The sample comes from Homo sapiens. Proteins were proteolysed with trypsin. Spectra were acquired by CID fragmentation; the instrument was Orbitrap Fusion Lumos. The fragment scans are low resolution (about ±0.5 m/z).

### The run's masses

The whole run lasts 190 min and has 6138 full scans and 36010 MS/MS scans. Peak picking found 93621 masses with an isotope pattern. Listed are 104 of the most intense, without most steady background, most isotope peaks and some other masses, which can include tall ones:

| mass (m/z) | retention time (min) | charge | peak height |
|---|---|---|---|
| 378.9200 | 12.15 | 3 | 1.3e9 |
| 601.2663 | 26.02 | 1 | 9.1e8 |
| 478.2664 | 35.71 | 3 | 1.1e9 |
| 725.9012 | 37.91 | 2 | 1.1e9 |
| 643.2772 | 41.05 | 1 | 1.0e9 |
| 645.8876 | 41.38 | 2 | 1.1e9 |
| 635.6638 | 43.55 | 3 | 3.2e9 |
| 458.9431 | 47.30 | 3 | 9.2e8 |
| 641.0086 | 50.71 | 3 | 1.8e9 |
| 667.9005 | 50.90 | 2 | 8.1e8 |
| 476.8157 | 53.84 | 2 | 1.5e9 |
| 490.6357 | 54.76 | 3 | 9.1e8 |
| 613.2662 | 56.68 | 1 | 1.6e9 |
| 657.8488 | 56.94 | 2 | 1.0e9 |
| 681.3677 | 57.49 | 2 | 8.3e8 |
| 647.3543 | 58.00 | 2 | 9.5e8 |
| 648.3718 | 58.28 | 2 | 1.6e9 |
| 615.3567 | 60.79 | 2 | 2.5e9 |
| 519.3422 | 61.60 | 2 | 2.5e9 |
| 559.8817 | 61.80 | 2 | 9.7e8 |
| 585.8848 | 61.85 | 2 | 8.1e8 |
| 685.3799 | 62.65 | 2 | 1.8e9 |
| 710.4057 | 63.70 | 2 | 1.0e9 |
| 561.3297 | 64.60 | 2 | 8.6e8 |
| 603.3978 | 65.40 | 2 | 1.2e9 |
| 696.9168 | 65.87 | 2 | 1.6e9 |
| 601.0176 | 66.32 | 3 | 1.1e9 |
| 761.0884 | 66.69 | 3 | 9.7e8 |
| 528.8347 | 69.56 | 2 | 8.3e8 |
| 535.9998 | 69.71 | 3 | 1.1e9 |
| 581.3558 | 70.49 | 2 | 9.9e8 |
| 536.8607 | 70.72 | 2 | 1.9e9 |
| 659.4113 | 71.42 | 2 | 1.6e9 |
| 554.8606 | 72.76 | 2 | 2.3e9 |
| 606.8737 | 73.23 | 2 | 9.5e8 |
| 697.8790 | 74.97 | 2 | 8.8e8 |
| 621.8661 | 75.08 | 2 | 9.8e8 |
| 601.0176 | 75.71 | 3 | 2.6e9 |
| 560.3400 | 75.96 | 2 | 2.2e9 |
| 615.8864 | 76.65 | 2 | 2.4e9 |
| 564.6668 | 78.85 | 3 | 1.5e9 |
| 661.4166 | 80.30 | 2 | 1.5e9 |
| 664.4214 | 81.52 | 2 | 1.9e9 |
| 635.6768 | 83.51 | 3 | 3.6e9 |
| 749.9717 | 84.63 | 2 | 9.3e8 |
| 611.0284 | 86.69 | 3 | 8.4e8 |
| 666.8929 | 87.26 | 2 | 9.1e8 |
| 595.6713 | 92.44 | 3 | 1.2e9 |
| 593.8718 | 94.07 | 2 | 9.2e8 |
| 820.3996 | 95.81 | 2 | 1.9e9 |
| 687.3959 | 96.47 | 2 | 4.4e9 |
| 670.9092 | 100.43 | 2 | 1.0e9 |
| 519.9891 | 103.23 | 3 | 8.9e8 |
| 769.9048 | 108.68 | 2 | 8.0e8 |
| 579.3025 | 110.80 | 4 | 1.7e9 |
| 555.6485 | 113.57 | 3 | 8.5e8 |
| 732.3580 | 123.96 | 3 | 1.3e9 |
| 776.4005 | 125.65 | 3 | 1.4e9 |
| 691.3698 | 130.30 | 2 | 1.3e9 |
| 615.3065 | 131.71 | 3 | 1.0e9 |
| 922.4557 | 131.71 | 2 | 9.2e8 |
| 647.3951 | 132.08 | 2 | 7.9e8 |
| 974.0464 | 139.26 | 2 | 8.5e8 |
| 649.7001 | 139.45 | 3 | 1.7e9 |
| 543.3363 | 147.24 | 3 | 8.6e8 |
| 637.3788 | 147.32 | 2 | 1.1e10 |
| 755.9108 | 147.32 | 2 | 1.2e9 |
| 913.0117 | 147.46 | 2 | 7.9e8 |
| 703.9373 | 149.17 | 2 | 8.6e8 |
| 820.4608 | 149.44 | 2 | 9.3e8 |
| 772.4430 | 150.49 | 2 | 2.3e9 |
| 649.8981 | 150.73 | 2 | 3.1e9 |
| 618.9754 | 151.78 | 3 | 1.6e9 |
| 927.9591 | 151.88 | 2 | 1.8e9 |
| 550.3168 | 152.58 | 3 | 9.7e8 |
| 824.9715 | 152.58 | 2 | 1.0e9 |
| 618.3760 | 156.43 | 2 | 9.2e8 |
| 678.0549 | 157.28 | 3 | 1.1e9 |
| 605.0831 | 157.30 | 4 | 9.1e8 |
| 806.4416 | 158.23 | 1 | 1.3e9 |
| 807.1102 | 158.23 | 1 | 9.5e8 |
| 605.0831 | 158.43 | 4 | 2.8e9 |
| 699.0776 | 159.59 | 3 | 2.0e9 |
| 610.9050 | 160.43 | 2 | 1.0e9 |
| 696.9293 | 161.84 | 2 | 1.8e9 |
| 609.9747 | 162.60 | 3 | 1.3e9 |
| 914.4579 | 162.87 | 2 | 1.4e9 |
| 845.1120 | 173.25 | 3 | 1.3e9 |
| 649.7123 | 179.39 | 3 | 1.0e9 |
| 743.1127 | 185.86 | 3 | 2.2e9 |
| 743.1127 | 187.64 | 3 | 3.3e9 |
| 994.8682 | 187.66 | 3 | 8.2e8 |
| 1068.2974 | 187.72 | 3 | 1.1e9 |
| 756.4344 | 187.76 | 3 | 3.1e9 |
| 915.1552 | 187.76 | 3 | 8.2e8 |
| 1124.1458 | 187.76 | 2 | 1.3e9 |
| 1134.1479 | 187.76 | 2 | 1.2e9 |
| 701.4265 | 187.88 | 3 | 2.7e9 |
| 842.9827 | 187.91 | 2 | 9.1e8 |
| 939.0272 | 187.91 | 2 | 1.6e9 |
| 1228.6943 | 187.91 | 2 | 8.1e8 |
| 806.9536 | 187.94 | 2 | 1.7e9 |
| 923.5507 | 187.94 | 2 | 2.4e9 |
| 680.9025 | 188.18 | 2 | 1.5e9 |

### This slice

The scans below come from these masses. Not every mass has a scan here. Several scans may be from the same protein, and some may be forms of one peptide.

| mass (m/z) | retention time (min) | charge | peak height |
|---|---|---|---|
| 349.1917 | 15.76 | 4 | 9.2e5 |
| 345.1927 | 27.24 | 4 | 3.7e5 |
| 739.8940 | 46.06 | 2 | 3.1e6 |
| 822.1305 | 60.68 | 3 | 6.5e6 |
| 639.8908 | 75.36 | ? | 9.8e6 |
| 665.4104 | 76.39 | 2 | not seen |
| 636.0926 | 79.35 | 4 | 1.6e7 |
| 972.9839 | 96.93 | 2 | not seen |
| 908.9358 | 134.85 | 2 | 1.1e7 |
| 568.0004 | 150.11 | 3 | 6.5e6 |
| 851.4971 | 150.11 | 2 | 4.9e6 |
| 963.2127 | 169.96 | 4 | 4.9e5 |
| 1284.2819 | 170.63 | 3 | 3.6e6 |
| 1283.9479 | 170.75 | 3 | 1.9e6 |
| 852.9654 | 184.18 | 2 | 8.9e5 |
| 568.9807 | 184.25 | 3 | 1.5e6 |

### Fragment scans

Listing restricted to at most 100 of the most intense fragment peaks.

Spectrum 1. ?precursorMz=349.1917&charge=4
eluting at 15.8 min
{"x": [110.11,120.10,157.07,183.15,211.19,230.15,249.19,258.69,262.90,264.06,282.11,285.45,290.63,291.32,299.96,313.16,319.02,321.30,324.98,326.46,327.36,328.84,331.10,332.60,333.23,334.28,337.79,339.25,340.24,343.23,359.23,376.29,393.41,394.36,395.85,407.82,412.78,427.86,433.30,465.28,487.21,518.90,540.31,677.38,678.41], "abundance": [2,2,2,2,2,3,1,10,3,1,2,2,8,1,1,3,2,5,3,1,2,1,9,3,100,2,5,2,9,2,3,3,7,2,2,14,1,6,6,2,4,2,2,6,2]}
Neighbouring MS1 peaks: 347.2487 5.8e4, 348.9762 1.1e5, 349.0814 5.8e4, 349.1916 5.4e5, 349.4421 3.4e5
What each peak is: b6(3+) = 340.24, y1 = 376.29, b1 = 393.41, b1 isotope = 394.36, b4(2+) = 407.82, y5(2+) = 427.86, y2 = 433.30, b3 = 677.38, b3 isotope = 678.41
Putative IDs:
* (+229.16)-YFHHM(+15.99)GK(+229.16) [0.99]
Source protein: XIAP-associated factor 1 (XAF1, Q6GPH4)

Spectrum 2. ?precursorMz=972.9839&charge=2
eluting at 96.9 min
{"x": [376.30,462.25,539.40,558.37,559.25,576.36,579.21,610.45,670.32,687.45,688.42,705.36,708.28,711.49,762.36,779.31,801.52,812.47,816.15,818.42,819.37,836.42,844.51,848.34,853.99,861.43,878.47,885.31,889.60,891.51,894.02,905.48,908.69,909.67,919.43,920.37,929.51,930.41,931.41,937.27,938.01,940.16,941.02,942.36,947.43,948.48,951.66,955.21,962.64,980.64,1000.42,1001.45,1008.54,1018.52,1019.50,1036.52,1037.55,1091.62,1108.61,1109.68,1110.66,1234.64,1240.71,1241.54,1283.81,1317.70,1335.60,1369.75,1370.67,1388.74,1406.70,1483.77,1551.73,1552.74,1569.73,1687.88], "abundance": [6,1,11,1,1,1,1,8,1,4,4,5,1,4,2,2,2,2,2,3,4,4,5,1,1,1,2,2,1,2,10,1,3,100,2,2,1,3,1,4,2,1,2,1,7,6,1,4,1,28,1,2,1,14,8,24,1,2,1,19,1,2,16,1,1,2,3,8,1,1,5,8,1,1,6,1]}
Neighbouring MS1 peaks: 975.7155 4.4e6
What each peak is: y1 = 376.30, y2 = 539.40, y3 = 610.45, b7-H2O = 687.45, b7 = 705.36, y4 = 711.49, y5 = 812.47, b8-H2O = 818.42, b8-NH3 = 819.37, b8 = 836.42, y13(2+) = 844.51, y6-H2O = 891.51, y14(2+) = 894.02, y6 = 909.67, b9-H2O = 947.43, y7 = 980.64, b10-H2O = 1018.52, b10 = 1036.52, b10 isotope = 1037.55, y8 = 1109.68, y8 isotope = 1110.66, b12 = 1234.64, y9 = 1240.71, y9 isotope = 1241.54, b13 = 1335.60, y10 = 1369.75, y10 isotope = 1370.67, b14 = 1406.70, y11 = 1483.77, b15 = 1569.73
Putative IDs:
* SAVGFNEMEAPTTAYK(+229.16) [0.99]
Source protein: Hematopoietic lineage cell-specific protein (HCLS1, P14317)

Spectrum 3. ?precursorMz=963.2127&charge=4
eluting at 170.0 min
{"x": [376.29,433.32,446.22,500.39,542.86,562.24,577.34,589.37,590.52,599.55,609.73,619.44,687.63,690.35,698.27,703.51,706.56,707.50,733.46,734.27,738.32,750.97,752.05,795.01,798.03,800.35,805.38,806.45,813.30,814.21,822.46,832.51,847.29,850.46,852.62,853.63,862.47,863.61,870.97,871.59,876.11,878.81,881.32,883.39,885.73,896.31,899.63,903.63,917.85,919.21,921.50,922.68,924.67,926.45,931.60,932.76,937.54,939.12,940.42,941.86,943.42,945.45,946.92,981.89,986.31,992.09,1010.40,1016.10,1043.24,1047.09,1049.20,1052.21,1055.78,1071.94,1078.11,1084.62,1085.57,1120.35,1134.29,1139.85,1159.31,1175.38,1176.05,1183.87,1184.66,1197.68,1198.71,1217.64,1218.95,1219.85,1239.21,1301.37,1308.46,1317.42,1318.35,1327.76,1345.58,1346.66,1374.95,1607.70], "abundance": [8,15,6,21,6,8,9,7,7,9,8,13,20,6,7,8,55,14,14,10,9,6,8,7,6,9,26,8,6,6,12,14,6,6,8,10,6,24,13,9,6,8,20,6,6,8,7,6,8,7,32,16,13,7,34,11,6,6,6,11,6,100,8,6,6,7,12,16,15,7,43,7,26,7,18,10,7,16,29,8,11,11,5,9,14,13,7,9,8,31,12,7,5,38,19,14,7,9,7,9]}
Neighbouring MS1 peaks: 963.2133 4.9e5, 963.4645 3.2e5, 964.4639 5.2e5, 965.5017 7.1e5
What each peak is: y1 = 376.29, y2 = 433.32, y3 = 619.44, y10(2+) = 687.63, y4 = 706.56, y4 isotope = 707.50, y13(2+) = 795.01, y5 or b6-NH3 = 805.38, b6 = 822.46, y14(2+) = 852.62, b7 = 921.50, b7 isotope = 922.68, y16(2+) = 924.67, y26(3+) = 1010.40, y18(2+) = 1055.78, b8 = 1084.62, b8 isotope = 1085.57, y19(2+) or y8 = 1120.35, b20(2+) or y20-H2O(2+) = 1175.38, b9 = 1197.68, b9 isotope = 1198.71, y9 = 1217.64, y21(2+) = 1219.85, b22(2+) = 1239.21, b23(2+) = 1317.42
Putative IDs:
* (+229.16)-N(+0.98)GADYAVYINTAQEFDGSDSGARPDEAVSWGK(+229.16) [0.95]
Source protein: Deoxyhypusine synthase (DHPS, P49366)

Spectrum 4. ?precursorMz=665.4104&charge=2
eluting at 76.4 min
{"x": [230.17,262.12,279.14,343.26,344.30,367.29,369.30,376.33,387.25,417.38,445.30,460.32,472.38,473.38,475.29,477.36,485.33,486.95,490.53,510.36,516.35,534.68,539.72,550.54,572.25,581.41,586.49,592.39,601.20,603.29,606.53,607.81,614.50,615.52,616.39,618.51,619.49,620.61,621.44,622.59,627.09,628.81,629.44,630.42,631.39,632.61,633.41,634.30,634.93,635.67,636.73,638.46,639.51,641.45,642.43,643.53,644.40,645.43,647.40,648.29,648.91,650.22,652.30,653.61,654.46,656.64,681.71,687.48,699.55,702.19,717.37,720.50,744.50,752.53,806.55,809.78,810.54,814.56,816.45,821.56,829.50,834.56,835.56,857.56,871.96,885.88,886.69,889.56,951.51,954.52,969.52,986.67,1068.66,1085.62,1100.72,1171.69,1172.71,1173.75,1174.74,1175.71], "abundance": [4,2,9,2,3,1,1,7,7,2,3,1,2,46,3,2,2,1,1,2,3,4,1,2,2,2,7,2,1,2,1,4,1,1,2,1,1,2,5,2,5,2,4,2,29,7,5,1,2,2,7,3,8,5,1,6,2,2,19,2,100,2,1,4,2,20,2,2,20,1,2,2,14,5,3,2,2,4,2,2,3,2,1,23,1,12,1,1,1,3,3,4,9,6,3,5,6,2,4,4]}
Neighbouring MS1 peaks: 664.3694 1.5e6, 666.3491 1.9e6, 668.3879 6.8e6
What each peak is: b1 = 344.30, y1 = 376.33, b2 = 445.30, y2 = 473.38, b3 = 516.35, y3 = 586.49, b4 = 631.39, parent-H2O(2+) = 656.64, y4 = 699.55, b5 = 744.50, y5 = 814.56, b6 = 857.56, b7 = 954.52, y7 = 986.67
Putative IDs:
* (+229.16)-NTADLLPK(+229.16) [0.99]
Source protein: ATP-dependent RNA helicase DDX55 (DDX55, Q8NHQ9)

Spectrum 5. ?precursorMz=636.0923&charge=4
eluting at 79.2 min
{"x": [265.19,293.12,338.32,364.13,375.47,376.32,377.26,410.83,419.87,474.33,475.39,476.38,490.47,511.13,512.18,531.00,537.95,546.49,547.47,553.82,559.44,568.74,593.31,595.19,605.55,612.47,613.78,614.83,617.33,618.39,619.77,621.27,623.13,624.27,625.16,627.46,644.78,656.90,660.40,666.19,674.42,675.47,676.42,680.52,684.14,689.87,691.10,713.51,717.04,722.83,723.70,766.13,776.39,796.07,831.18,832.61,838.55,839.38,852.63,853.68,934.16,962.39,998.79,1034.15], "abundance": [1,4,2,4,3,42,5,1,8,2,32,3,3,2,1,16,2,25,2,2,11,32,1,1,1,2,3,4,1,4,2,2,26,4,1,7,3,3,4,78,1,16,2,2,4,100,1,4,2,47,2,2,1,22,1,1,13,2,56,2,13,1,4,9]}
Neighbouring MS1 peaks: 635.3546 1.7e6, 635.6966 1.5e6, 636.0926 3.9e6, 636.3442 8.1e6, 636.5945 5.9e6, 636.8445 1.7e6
What each peak is: y1 = 376.32, y1 isotope = 377.26, y5(2+) = 419.87, y2 = 475.39, b13(3+) = 531.00, y3 = 546.49, y3 isotope = 547.47, b14(3+) = 568.74, b15(3+) = 623.13, b16(3+) = 666.19, y4 = 675.47, y4 isotope = 676.42, b17(3+) = 689.87, b18(3+) = 722.83, b13(2+) = 796.07, y5 = 838.55, y5 isotope = 839.38, b14(2+) = 852.63, b15(2+) = 934.16, b16(2+) = 998.79, b17(2+) = 1034.15
Putative IDs:
* (+229.16)-NLHDALSGHTSNNIYEAVK(+229.16) [0.90]
Source protein: Elongator complex protein 3 (ELP3, Q9H9T3)

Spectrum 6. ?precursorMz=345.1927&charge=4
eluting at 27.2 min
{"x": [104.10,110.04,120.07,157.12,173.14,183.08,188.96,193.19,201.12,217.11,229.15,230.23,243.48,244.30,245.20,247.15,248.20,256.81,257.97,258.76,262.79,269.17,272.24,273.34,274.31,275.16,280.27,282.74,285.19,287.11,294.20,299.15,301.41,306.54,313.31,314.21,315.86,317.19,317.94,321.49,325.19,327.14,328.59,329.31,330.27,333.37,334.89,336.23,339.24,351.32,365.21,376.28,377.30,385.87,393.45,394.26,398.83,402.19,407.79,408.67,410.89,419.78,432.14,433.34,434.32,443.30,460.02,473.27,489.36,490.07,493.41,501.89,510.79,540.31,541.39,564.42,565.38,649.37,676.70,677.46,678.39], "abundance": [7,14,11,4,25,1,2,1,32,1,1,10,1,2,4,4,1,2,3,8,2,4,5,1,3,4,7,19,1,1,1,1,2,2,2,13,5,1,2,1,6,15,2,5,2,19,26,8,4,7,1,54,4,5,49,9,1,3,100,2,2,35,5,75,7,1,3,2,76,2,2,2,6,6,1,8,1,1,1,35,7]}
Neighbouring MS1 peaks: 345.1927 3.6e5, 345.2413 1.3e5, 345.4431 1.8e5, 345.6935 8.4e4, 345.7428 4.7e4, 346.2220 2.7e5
Relative to scan 1, the neutral mass is about 16.00 Da lighter. Recurring here: that scan's b1, b3, b4(2+), y1 and y2. Moved by the same mass, divided by the ion's charge: scan 1's b6(3+) to 334.89, y5(2+) to 419.78.
What each peak is: imm M = 104.10, imm H = 110.04, imm F = 120.07, y3(2+) = 282.74, b6(3+) = 334.89, b3(2+) = 339.24, y4(2+) = 351.32, y1 = 376.28, y1 isotope = 377.30, b1 = 393.45, b1 isotope = 394.26, b4(2+) = 407.79, y5(2+) = 419.78, y2 = 433.34, y2 isotope = 434.32, b5(2+) = 473.27, b2 = 540.31, b2 isotope = 541.39, y3 = 564.42, y3 isotope = 565.38, b3 = 677.46, b3 isotope = 678.39
Putative IDs:
* (+229.16)-YFHHMGK(+229.16) [0.99]
Source protein: XIAP-associated factor 1 (XAF1, Q6GPH4)

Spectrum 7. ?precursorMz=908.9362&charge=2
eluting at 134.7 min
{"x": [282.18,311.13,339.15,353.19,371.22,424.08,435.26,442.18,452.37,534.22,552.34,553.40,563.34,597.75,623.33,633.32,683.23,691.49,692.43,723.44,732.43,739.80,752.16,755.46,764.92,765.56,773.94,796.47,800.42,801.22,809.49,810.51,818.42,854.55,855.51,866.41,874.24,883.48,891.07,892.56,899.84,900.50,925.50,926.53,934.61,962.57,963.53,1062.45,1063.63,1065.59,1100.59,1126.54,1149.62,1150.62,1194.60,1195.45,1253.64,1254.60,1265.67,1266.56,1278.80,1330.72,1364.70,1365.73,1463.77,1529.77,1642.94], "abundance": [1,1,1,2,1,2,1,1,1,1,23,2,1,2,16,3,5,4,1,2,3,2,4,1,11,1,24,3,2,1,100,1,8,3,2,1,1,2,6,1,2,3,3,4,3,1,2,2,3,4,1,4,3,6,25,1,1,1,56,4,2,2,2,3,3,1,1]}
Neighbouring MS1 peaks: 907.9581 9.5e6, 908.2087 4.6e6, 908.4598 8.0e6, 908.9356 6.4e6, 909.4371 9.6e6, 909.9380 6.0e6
What each peak is: y5 = 552.34, y5 isotope = 553.40, y6 = 623.33, b5 = 691.49, b5 isotope = 692.43, b7 = 934.61, b8 = 1065.59, y10 = 1126.54, b9 = 1194.60, b9 isotope = 1195.45, b10 = 1265.67, b10 isotope = 1266.56, y12 = 1330.72, b12 = 1463.77
Putative IDs:
* (+229.16)-SAVGFNEMEAPTTAY [0.99]
Source protein: Hematopoietic lineage cell-specific protein (HCLS1, P14317)

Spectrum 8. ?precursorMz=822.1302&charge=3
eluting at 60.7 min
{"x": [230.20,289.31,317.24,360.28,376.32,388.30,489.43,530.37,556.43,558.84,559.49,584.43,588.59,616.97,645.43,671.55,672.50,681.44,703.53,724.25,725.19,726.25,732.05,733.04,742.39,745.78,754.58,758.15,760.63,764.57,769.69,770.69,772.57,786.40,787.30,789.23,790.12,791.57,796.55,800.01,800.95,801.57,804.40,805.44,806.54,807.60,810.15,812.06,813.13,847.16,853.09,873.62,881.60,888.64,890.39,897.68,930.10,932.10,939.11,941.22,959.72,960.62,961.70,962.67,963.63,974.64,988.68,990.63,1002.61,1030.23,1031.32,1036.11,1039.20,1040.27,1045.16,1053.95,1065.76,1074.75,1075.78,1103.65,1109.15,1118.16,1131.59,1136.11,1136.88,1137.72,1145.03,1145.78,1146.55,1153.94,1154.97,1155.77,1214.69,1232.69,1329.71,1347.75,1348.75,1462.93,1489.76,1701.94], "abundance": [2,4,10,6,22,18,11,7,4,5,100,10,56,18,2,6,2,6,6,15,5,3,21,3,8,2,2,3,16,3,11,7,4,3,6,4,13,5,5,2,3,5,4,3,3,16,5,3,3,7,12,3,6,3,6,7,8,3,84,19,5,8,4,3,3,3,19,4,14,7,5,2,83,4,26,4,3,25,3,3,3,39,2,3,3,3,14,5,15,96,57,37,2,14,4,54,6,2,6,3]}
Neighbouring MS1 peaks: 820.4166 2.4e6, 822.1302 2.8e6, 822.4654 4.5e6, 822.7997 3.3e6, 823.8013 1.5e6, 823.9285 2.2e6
What each peak is: a1 = 289.31, b1 = 317.24, a2 = 360.28, y1 = 376.32, b2 = 388.30, y2 = 489.43, a4 = 556.43, y6(2+) = 559.49, b4 = 584.43, y3 = 588.59, b10(2+) or y7(2+) = 616.97, b5 = 671.55, y8(2+) = 681.44, y4 = 703.53, y9(2+) = 732.05, b6-H2O = 754.58, y5 = 760.63, b6 = 772.57, y10(2+) = 796.55, y11(2+) = 847.16, b12(2+) = 853.09, b7 = 873.62, b13(2+) = 881.60, y12(2+) = 897.68, b14-H2O(2+) = 930.10, b14(2+) = 939.11, y13(2+) = 941.22, b15(2+) = 988.68, y14(2+) = 990.63, b8 = 1002.61, y15(2+) = 1039.20, b16(2+) = 1045.16, y16(2+) = 1074.75, b9 = 1103.65, b10 = 1232.69, b11-H2O = 1329.71, b11 = 1347.75, b11 isotope = 1348.75, y9 = 1462.93
Putative IDs:
* (+229.16)-SAPVSTTETEDK(+229.16)GDVIK(+229.16) [0.99]
Source protein: Intermembrane lipid transfer protein VPS13A (VPS13A, Q96RL7)

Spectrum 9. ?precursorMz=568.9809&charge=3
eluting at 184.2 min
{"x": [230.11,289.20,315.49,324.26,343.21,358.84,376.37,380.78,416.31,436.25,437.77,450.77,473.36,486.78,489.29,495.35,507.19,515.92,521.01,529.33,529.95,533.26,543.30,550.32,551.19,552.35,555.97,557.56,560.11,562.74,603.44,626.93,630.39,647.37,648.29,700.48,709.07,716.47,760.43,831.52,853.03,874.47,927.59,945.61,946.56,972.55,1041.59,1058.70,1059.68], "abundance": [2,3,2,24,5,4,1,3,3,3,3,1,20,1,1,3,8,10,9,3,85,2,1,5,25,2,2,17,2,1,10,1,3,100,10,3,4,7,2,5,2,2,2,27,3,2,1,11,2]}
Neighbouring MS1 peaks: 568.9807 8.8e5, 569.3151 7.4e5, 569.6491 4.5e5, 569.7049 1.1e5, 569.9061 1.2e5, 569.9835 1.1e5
What each peak is: y2 = 289.20, y5(2+) = 324.26, b1 = 343.21, y6(2+) = 380.78, b5(2+) = 416.31, y3 = 436.25, y7(2+) = 437.77, b6(2+) = 473.36, y8(2+) = 495.35, b7-H2O(2+) = 521.01, b7(2+) = 529.95, y4 = 550.32, b3 = 603.44, y5-NH3 = 630.39, y5 = 647.37, y5 isotope = 648.29, b10(2+) = 709.07, b4 = 716.47, y6 = 760.43, b5 = 831.52, y7 = 874.47, b6 = 945.61, b6 isotope = 946.56, y8-NH3 = 972.55, b7 = 1058.70, b7 isotope = 1059.68
Putative IDs:
* (+229.16)-IPYLDNLPNFNR [0.99]
Source protein: Eukaryotic peptide chain release factor GTP-binding subunit ERF3A (GSPT1, P15170) (or a close relative)

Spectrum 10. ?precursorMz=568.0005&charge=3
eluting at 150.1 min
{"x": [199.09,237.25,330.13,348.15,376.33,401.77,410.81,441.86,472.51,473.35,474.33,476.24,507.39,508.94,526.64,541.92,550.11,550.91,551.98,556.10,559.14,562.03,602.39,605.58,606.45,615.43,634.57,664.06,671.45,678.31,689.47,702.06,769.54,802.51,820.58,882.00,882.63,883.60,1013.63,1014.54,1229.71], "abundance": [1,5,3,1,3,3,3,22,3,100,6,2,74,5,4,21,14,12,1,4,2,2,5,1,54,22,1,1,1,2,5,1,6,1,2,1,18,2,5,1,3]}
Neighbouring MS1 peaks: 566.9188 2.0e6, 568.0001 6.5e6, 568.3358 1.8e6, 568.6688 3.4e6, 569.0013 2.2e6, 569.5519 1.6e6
What each peak is: y2(2+) = 237.25, y1 = 376.33, y5-H2O(2+) = 401.77, y5(2+) = 410.81, b6(2+) = 441.86, y2 = 473.35, y2 isotope = 474.33, b7(2+) = 507.39, b8-H2O(2+) = 541.92, parent-H2O(3+) = 562.03, y3 = 602.39, b9-H2O(2+) = 606.45, b9(2+) = 615.43, y4 = 689.47, b5 = 769.54, y5 = 820.58, b6 = 882.63, b6 isotope = 883.60, b7 = 1013.63, b7 isotope = 1014.54, b9 = 1229.71
Putative IDs:
* (+229.16)-TLDPLLMSEPK(+229.16) [0.99]
Source protein: XIAP-associated factor 1 (XAF1, Q6GPH4)

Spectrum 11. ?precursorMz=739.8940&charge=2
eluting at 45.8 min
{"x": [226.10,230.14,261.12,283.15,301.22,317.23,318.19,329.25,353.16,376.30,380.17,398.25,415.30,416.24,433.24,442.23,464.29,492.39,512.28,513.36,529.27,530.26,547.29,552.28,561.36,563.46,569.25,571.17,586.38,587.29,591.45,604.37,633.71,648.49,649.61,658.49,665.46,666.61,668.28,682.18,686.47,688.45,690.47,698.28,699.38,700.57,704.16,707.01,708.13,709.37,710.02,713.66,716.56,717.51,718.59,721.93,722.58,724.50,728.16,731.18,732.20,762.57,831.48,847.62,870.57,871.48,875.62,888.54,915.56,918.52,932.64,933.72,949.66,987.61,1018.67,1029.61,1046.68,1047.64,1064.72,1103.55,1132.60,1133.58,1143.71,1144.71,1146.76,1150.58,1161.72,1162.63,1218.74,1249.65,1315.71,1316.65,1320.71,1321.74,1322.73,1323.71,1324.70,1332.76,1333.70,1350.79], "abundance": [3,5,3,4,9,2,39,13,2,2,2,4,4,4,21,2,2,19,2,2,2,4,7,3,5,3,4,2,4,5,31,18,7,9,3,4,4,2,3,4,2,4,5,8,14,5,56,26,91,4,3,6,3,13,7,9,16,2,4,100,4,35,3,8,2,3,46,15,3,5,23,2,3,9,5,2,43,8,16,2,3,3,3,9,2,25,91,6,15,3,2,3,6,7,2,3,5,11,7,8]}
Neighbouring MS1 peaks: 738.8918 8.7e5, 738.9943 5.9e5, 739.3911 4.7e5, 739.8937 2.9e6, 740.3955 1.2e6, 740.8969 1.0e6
What each peak is: y1 = 376.30, y2 = 433.24, b3-H2O = 512.28, b3 = 530.26, y3 = 561.36, y4 = 648.49, y4 isotope = 649.61, parent-H2O(2+) = 731.18, b5 = 831.48, b6 = 918.52, y6-NH3 = 932.64, y6-NH3 isotope = 933.72, y6 = 949.66, b7-NH3 = 1029.61, b7 = 1046.68, b7 isotope = 1047.64, b8 = 1103.55
Putative IDs:
* (+229.16)-GGWDWSQGK(+229.16) [0.90]
Source protein: Sperm-egg fusion protein Juno (IZUMO1R, A6ND01)

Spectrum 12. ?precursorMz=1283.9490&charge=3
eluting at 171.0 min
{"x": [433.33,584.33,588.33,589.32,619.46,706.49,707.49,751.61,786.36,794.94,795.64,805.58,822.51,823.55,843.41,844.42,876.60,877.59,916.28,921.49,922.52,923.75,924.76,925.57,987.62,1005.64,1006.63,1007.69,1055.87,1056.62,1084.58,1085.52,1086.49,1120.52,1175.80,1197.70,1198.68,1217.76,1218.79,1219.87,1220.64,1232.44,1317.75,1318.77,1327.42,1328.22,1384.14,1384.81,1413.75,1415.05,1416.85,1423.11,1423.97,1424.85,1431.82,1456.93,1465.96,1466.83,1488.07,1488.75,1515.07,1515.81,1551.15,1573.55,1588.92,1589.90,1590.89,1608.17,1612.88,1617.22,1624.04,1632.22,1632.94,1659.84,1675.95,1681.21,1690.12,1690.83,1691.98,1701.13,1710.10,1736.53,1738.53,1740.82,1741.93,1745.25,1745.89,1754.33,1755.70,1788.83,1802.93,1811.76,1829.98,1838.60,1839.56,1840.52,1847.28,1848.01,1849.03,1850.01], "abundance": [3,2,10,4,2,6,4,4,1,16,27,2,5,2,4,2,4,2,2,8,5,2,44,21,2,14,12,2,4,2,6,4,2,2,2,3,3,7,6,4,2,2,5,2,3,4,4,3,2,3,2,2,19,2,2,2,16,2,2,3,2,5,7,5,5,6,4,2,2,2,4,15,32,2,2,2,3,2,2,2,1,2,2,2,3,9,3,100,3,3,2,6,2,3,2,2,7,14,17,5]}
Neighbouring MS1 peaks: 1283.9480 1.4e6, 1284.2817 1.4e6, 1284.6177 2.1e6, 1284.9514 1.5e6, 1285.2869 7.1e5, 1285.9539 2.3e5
The same neutral mass as scan 3, at another charge. Shared peaks include scan 3's b8, b9, y2, y3, y4, y9, y13(2+) and y16(2+).
What each peak is: y2 = 433.33, b4 = 588.33, b4 isotope = 589.32, y3 = 619.46, y4 = 706.49, y13(2+) = 794.94, b6 = 822.51, b6 isotope = 823.55, y6 = 876.60, y6 isotope = 877.59, b7 = 921.49, b7 isotope = 922.52, y16(2+) = 924.76, y7 = 1005.64, b8 = 1084.58, b8 isotope = 1085.52, b9 = 1197.70, y9 = 1217.76, y9 isotope = 1218.79, y23(2+) = 1327.42, a11 = 1384.81, b25(2+) = 1423.11, y13 = 1588.92, y28(2+) = 1632.22, y16 = 1848.01, y16 isotope = 1849.03
Putative IDs:
* (+229.16)-N(+0.98)GADYAVYINTAQEFDGSDSGARPDEAVSWGK(+229.16) [0.95]
Source protein: Deoxyhypusine synthase (DHPS, P49366)

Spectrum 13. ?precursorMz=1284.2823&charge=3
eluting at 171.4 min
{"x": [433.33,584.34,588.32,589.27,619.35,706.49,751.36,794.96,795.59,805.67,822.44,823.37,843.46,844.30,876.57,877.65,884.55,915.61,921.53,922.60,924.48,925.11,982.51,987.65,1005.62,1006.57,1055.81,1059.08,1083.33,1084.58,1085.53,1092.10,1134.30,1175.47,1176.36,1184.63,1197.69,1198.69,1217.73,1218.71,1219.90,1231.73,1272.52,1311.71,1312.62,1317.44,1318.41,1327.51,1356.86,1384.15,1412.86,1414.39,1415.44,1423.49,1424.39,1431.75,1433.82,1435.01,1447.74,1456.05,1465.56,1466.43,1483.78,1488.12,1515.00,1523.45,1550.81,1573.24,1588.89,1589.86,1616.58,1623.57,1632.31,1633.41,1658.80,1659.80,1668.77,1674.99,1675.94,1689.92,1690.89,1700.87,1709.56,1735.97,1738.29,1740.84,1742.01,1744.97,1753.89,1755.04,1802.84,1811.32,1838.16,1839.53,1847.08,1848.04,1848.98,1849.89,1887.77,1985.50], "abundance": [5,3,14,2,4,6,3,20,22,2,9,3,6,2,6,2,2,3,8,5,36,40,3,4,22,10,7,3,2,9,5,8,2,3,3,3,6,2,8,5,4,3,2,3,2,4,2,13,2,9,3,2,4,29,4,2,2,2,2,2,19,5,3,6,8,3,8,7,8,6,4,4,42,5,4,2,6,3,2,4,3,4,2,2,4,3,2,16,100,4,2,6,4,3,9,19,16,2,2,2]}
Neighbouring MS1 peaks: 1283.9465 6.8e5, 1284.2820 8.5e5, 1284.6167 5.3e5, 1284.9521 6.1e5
What each peak is: y2 = 433.33, b4 = 588.32, b4 isotope = 589.27, y3 = 619.35, y4 = 706.49, b5 = 751.36, y13(2+) = 794.96, y5 = 805.67, b6 = 822.44, b6 isotope = 823.37, y6 = 876.57, y6 isotope = 877.65, b7 = 921.53, b7 isotope = 922.60, y16(2+) = 924.48, y7-H2O = 987.65, y7 = 1005.62, y7 isotope = 1006.57, y18(2+) = 1055.81, b8 = 1084.58, b8 isotope = 1085.53, b9 = 1197.69, b9 isotope = 1198.69, y9 = 1217.73, y9 isotope = 1218.71, b10 = 1311.71, b10 isotope = 1312.62, y23(2+) = 1327.51, y24(2+) = 1384.15, b11 = 1412.86, b25(2+) = 1423.49, y25(2+) = 1465.56, b12 = 1483.78, y26(2+) = 1515.00, b27(2+) = 1523.45, y13 = 1588.89, y13 isotope = 1589.86, b30(2+) = 1709.56, b14 = 1740.84, b14 isotope = 1742.01, y16 = 1848.04, y16 isotope = 1848.98
Putative IDs:
* (+229.16)-N(+0.98)GADYAVYINTAQEFDGSDSGARPDEAVSWGK(+229.16) with an M+1 precursor [0.90]
Source protein: Deoxyhypusine synthase (DHPS, P49366)

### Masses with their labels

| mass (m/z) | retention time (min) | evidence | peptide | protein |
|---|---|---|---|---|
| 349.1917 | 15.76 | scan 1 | (+229.16)-YFHHM(+15.99)GK(+229.16) | XAF1 |
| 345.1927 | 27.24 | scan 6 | (+229.16)-YFHHMGK(+229.16) | XAF1 |
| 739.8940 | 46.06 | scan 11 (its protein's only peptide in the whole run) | (+229.16)-GGWDWSQGK(+229.16) | IZUMO1R (rests on one peptide) |
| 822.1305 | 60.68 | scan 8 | (+229.16)-SAPVSTTETEDK(+229.16)GDVIK(+229.16) | VPS13A |
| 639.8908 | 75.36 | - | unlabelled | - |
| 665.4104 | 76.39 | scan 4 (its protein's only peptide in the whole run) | (+229.16)-NTADLLPK(+229.16) | DDX55 (rests on one peptide) |
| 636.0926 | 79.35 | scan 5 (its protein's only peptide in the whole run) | (+229.16)-NLHDALSGHTSNNIYEAVK(+229.16) | ELP3 (rests on one peptide) |
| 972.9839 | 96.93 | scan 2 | SAVGFNEMEAPTTAYK(+229.16) | HCLS1 |
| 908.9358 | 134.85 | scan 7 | (+229.16)-SAVGFNEMEAPTTAY | HCLS1 |
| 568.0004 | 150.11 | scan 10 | (+229.16)-TLDPLLMSEPK(+229.16) | XAF1 |
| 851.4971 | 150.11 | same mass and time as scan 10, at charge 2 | (+229.16)-TLDPLLMSEPK(+229.16) | XAF1 |
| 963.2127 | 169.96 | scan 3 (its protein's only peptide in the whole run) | (+229.16)-N(+0.98)GADYAVYINTAQEFDGSDSGARPDEAVSWGK(+229.16) | DHPS (rests on one peptide) |
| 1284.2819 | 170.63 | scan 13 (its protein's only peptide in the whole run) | (+229.16)-N(+0.98)GADYAVYINTAQEFDGSDSGARPDEAVSWGK(+229.16) with an M+1 precursor | DHPS (rests on one peptide) |
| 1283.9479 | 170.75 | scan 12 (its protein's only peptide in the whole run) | (+229.16)-N(+0.98)GADYAVYINTAQEFDGSDSGARPDEAVSWGK(+229.16) | DHPS (rests on one peptide) |
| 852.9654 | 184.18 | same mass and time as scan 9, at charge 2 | (+229.16)-IPYLDNLPNFNR | GSPT1 (or a close relative) |
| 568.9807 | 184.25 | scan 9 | (+229.16)-IPYLDNLPNFNR | GSPT1 (or a close relative) |

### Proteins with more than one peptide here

- Scans 1, 6 and 10: 2 peptides of XIAP-associated factor 1 (XAF1, Q6GPH4). These scans cover residues 165-171 and 238-248 of its 301 residues.
- Scans 2 and 7: 2 peptides of Hematopoietic lineage cell-specific protein (HCLS1, P14317). These scans cover residues 208-223 of its 486 residues.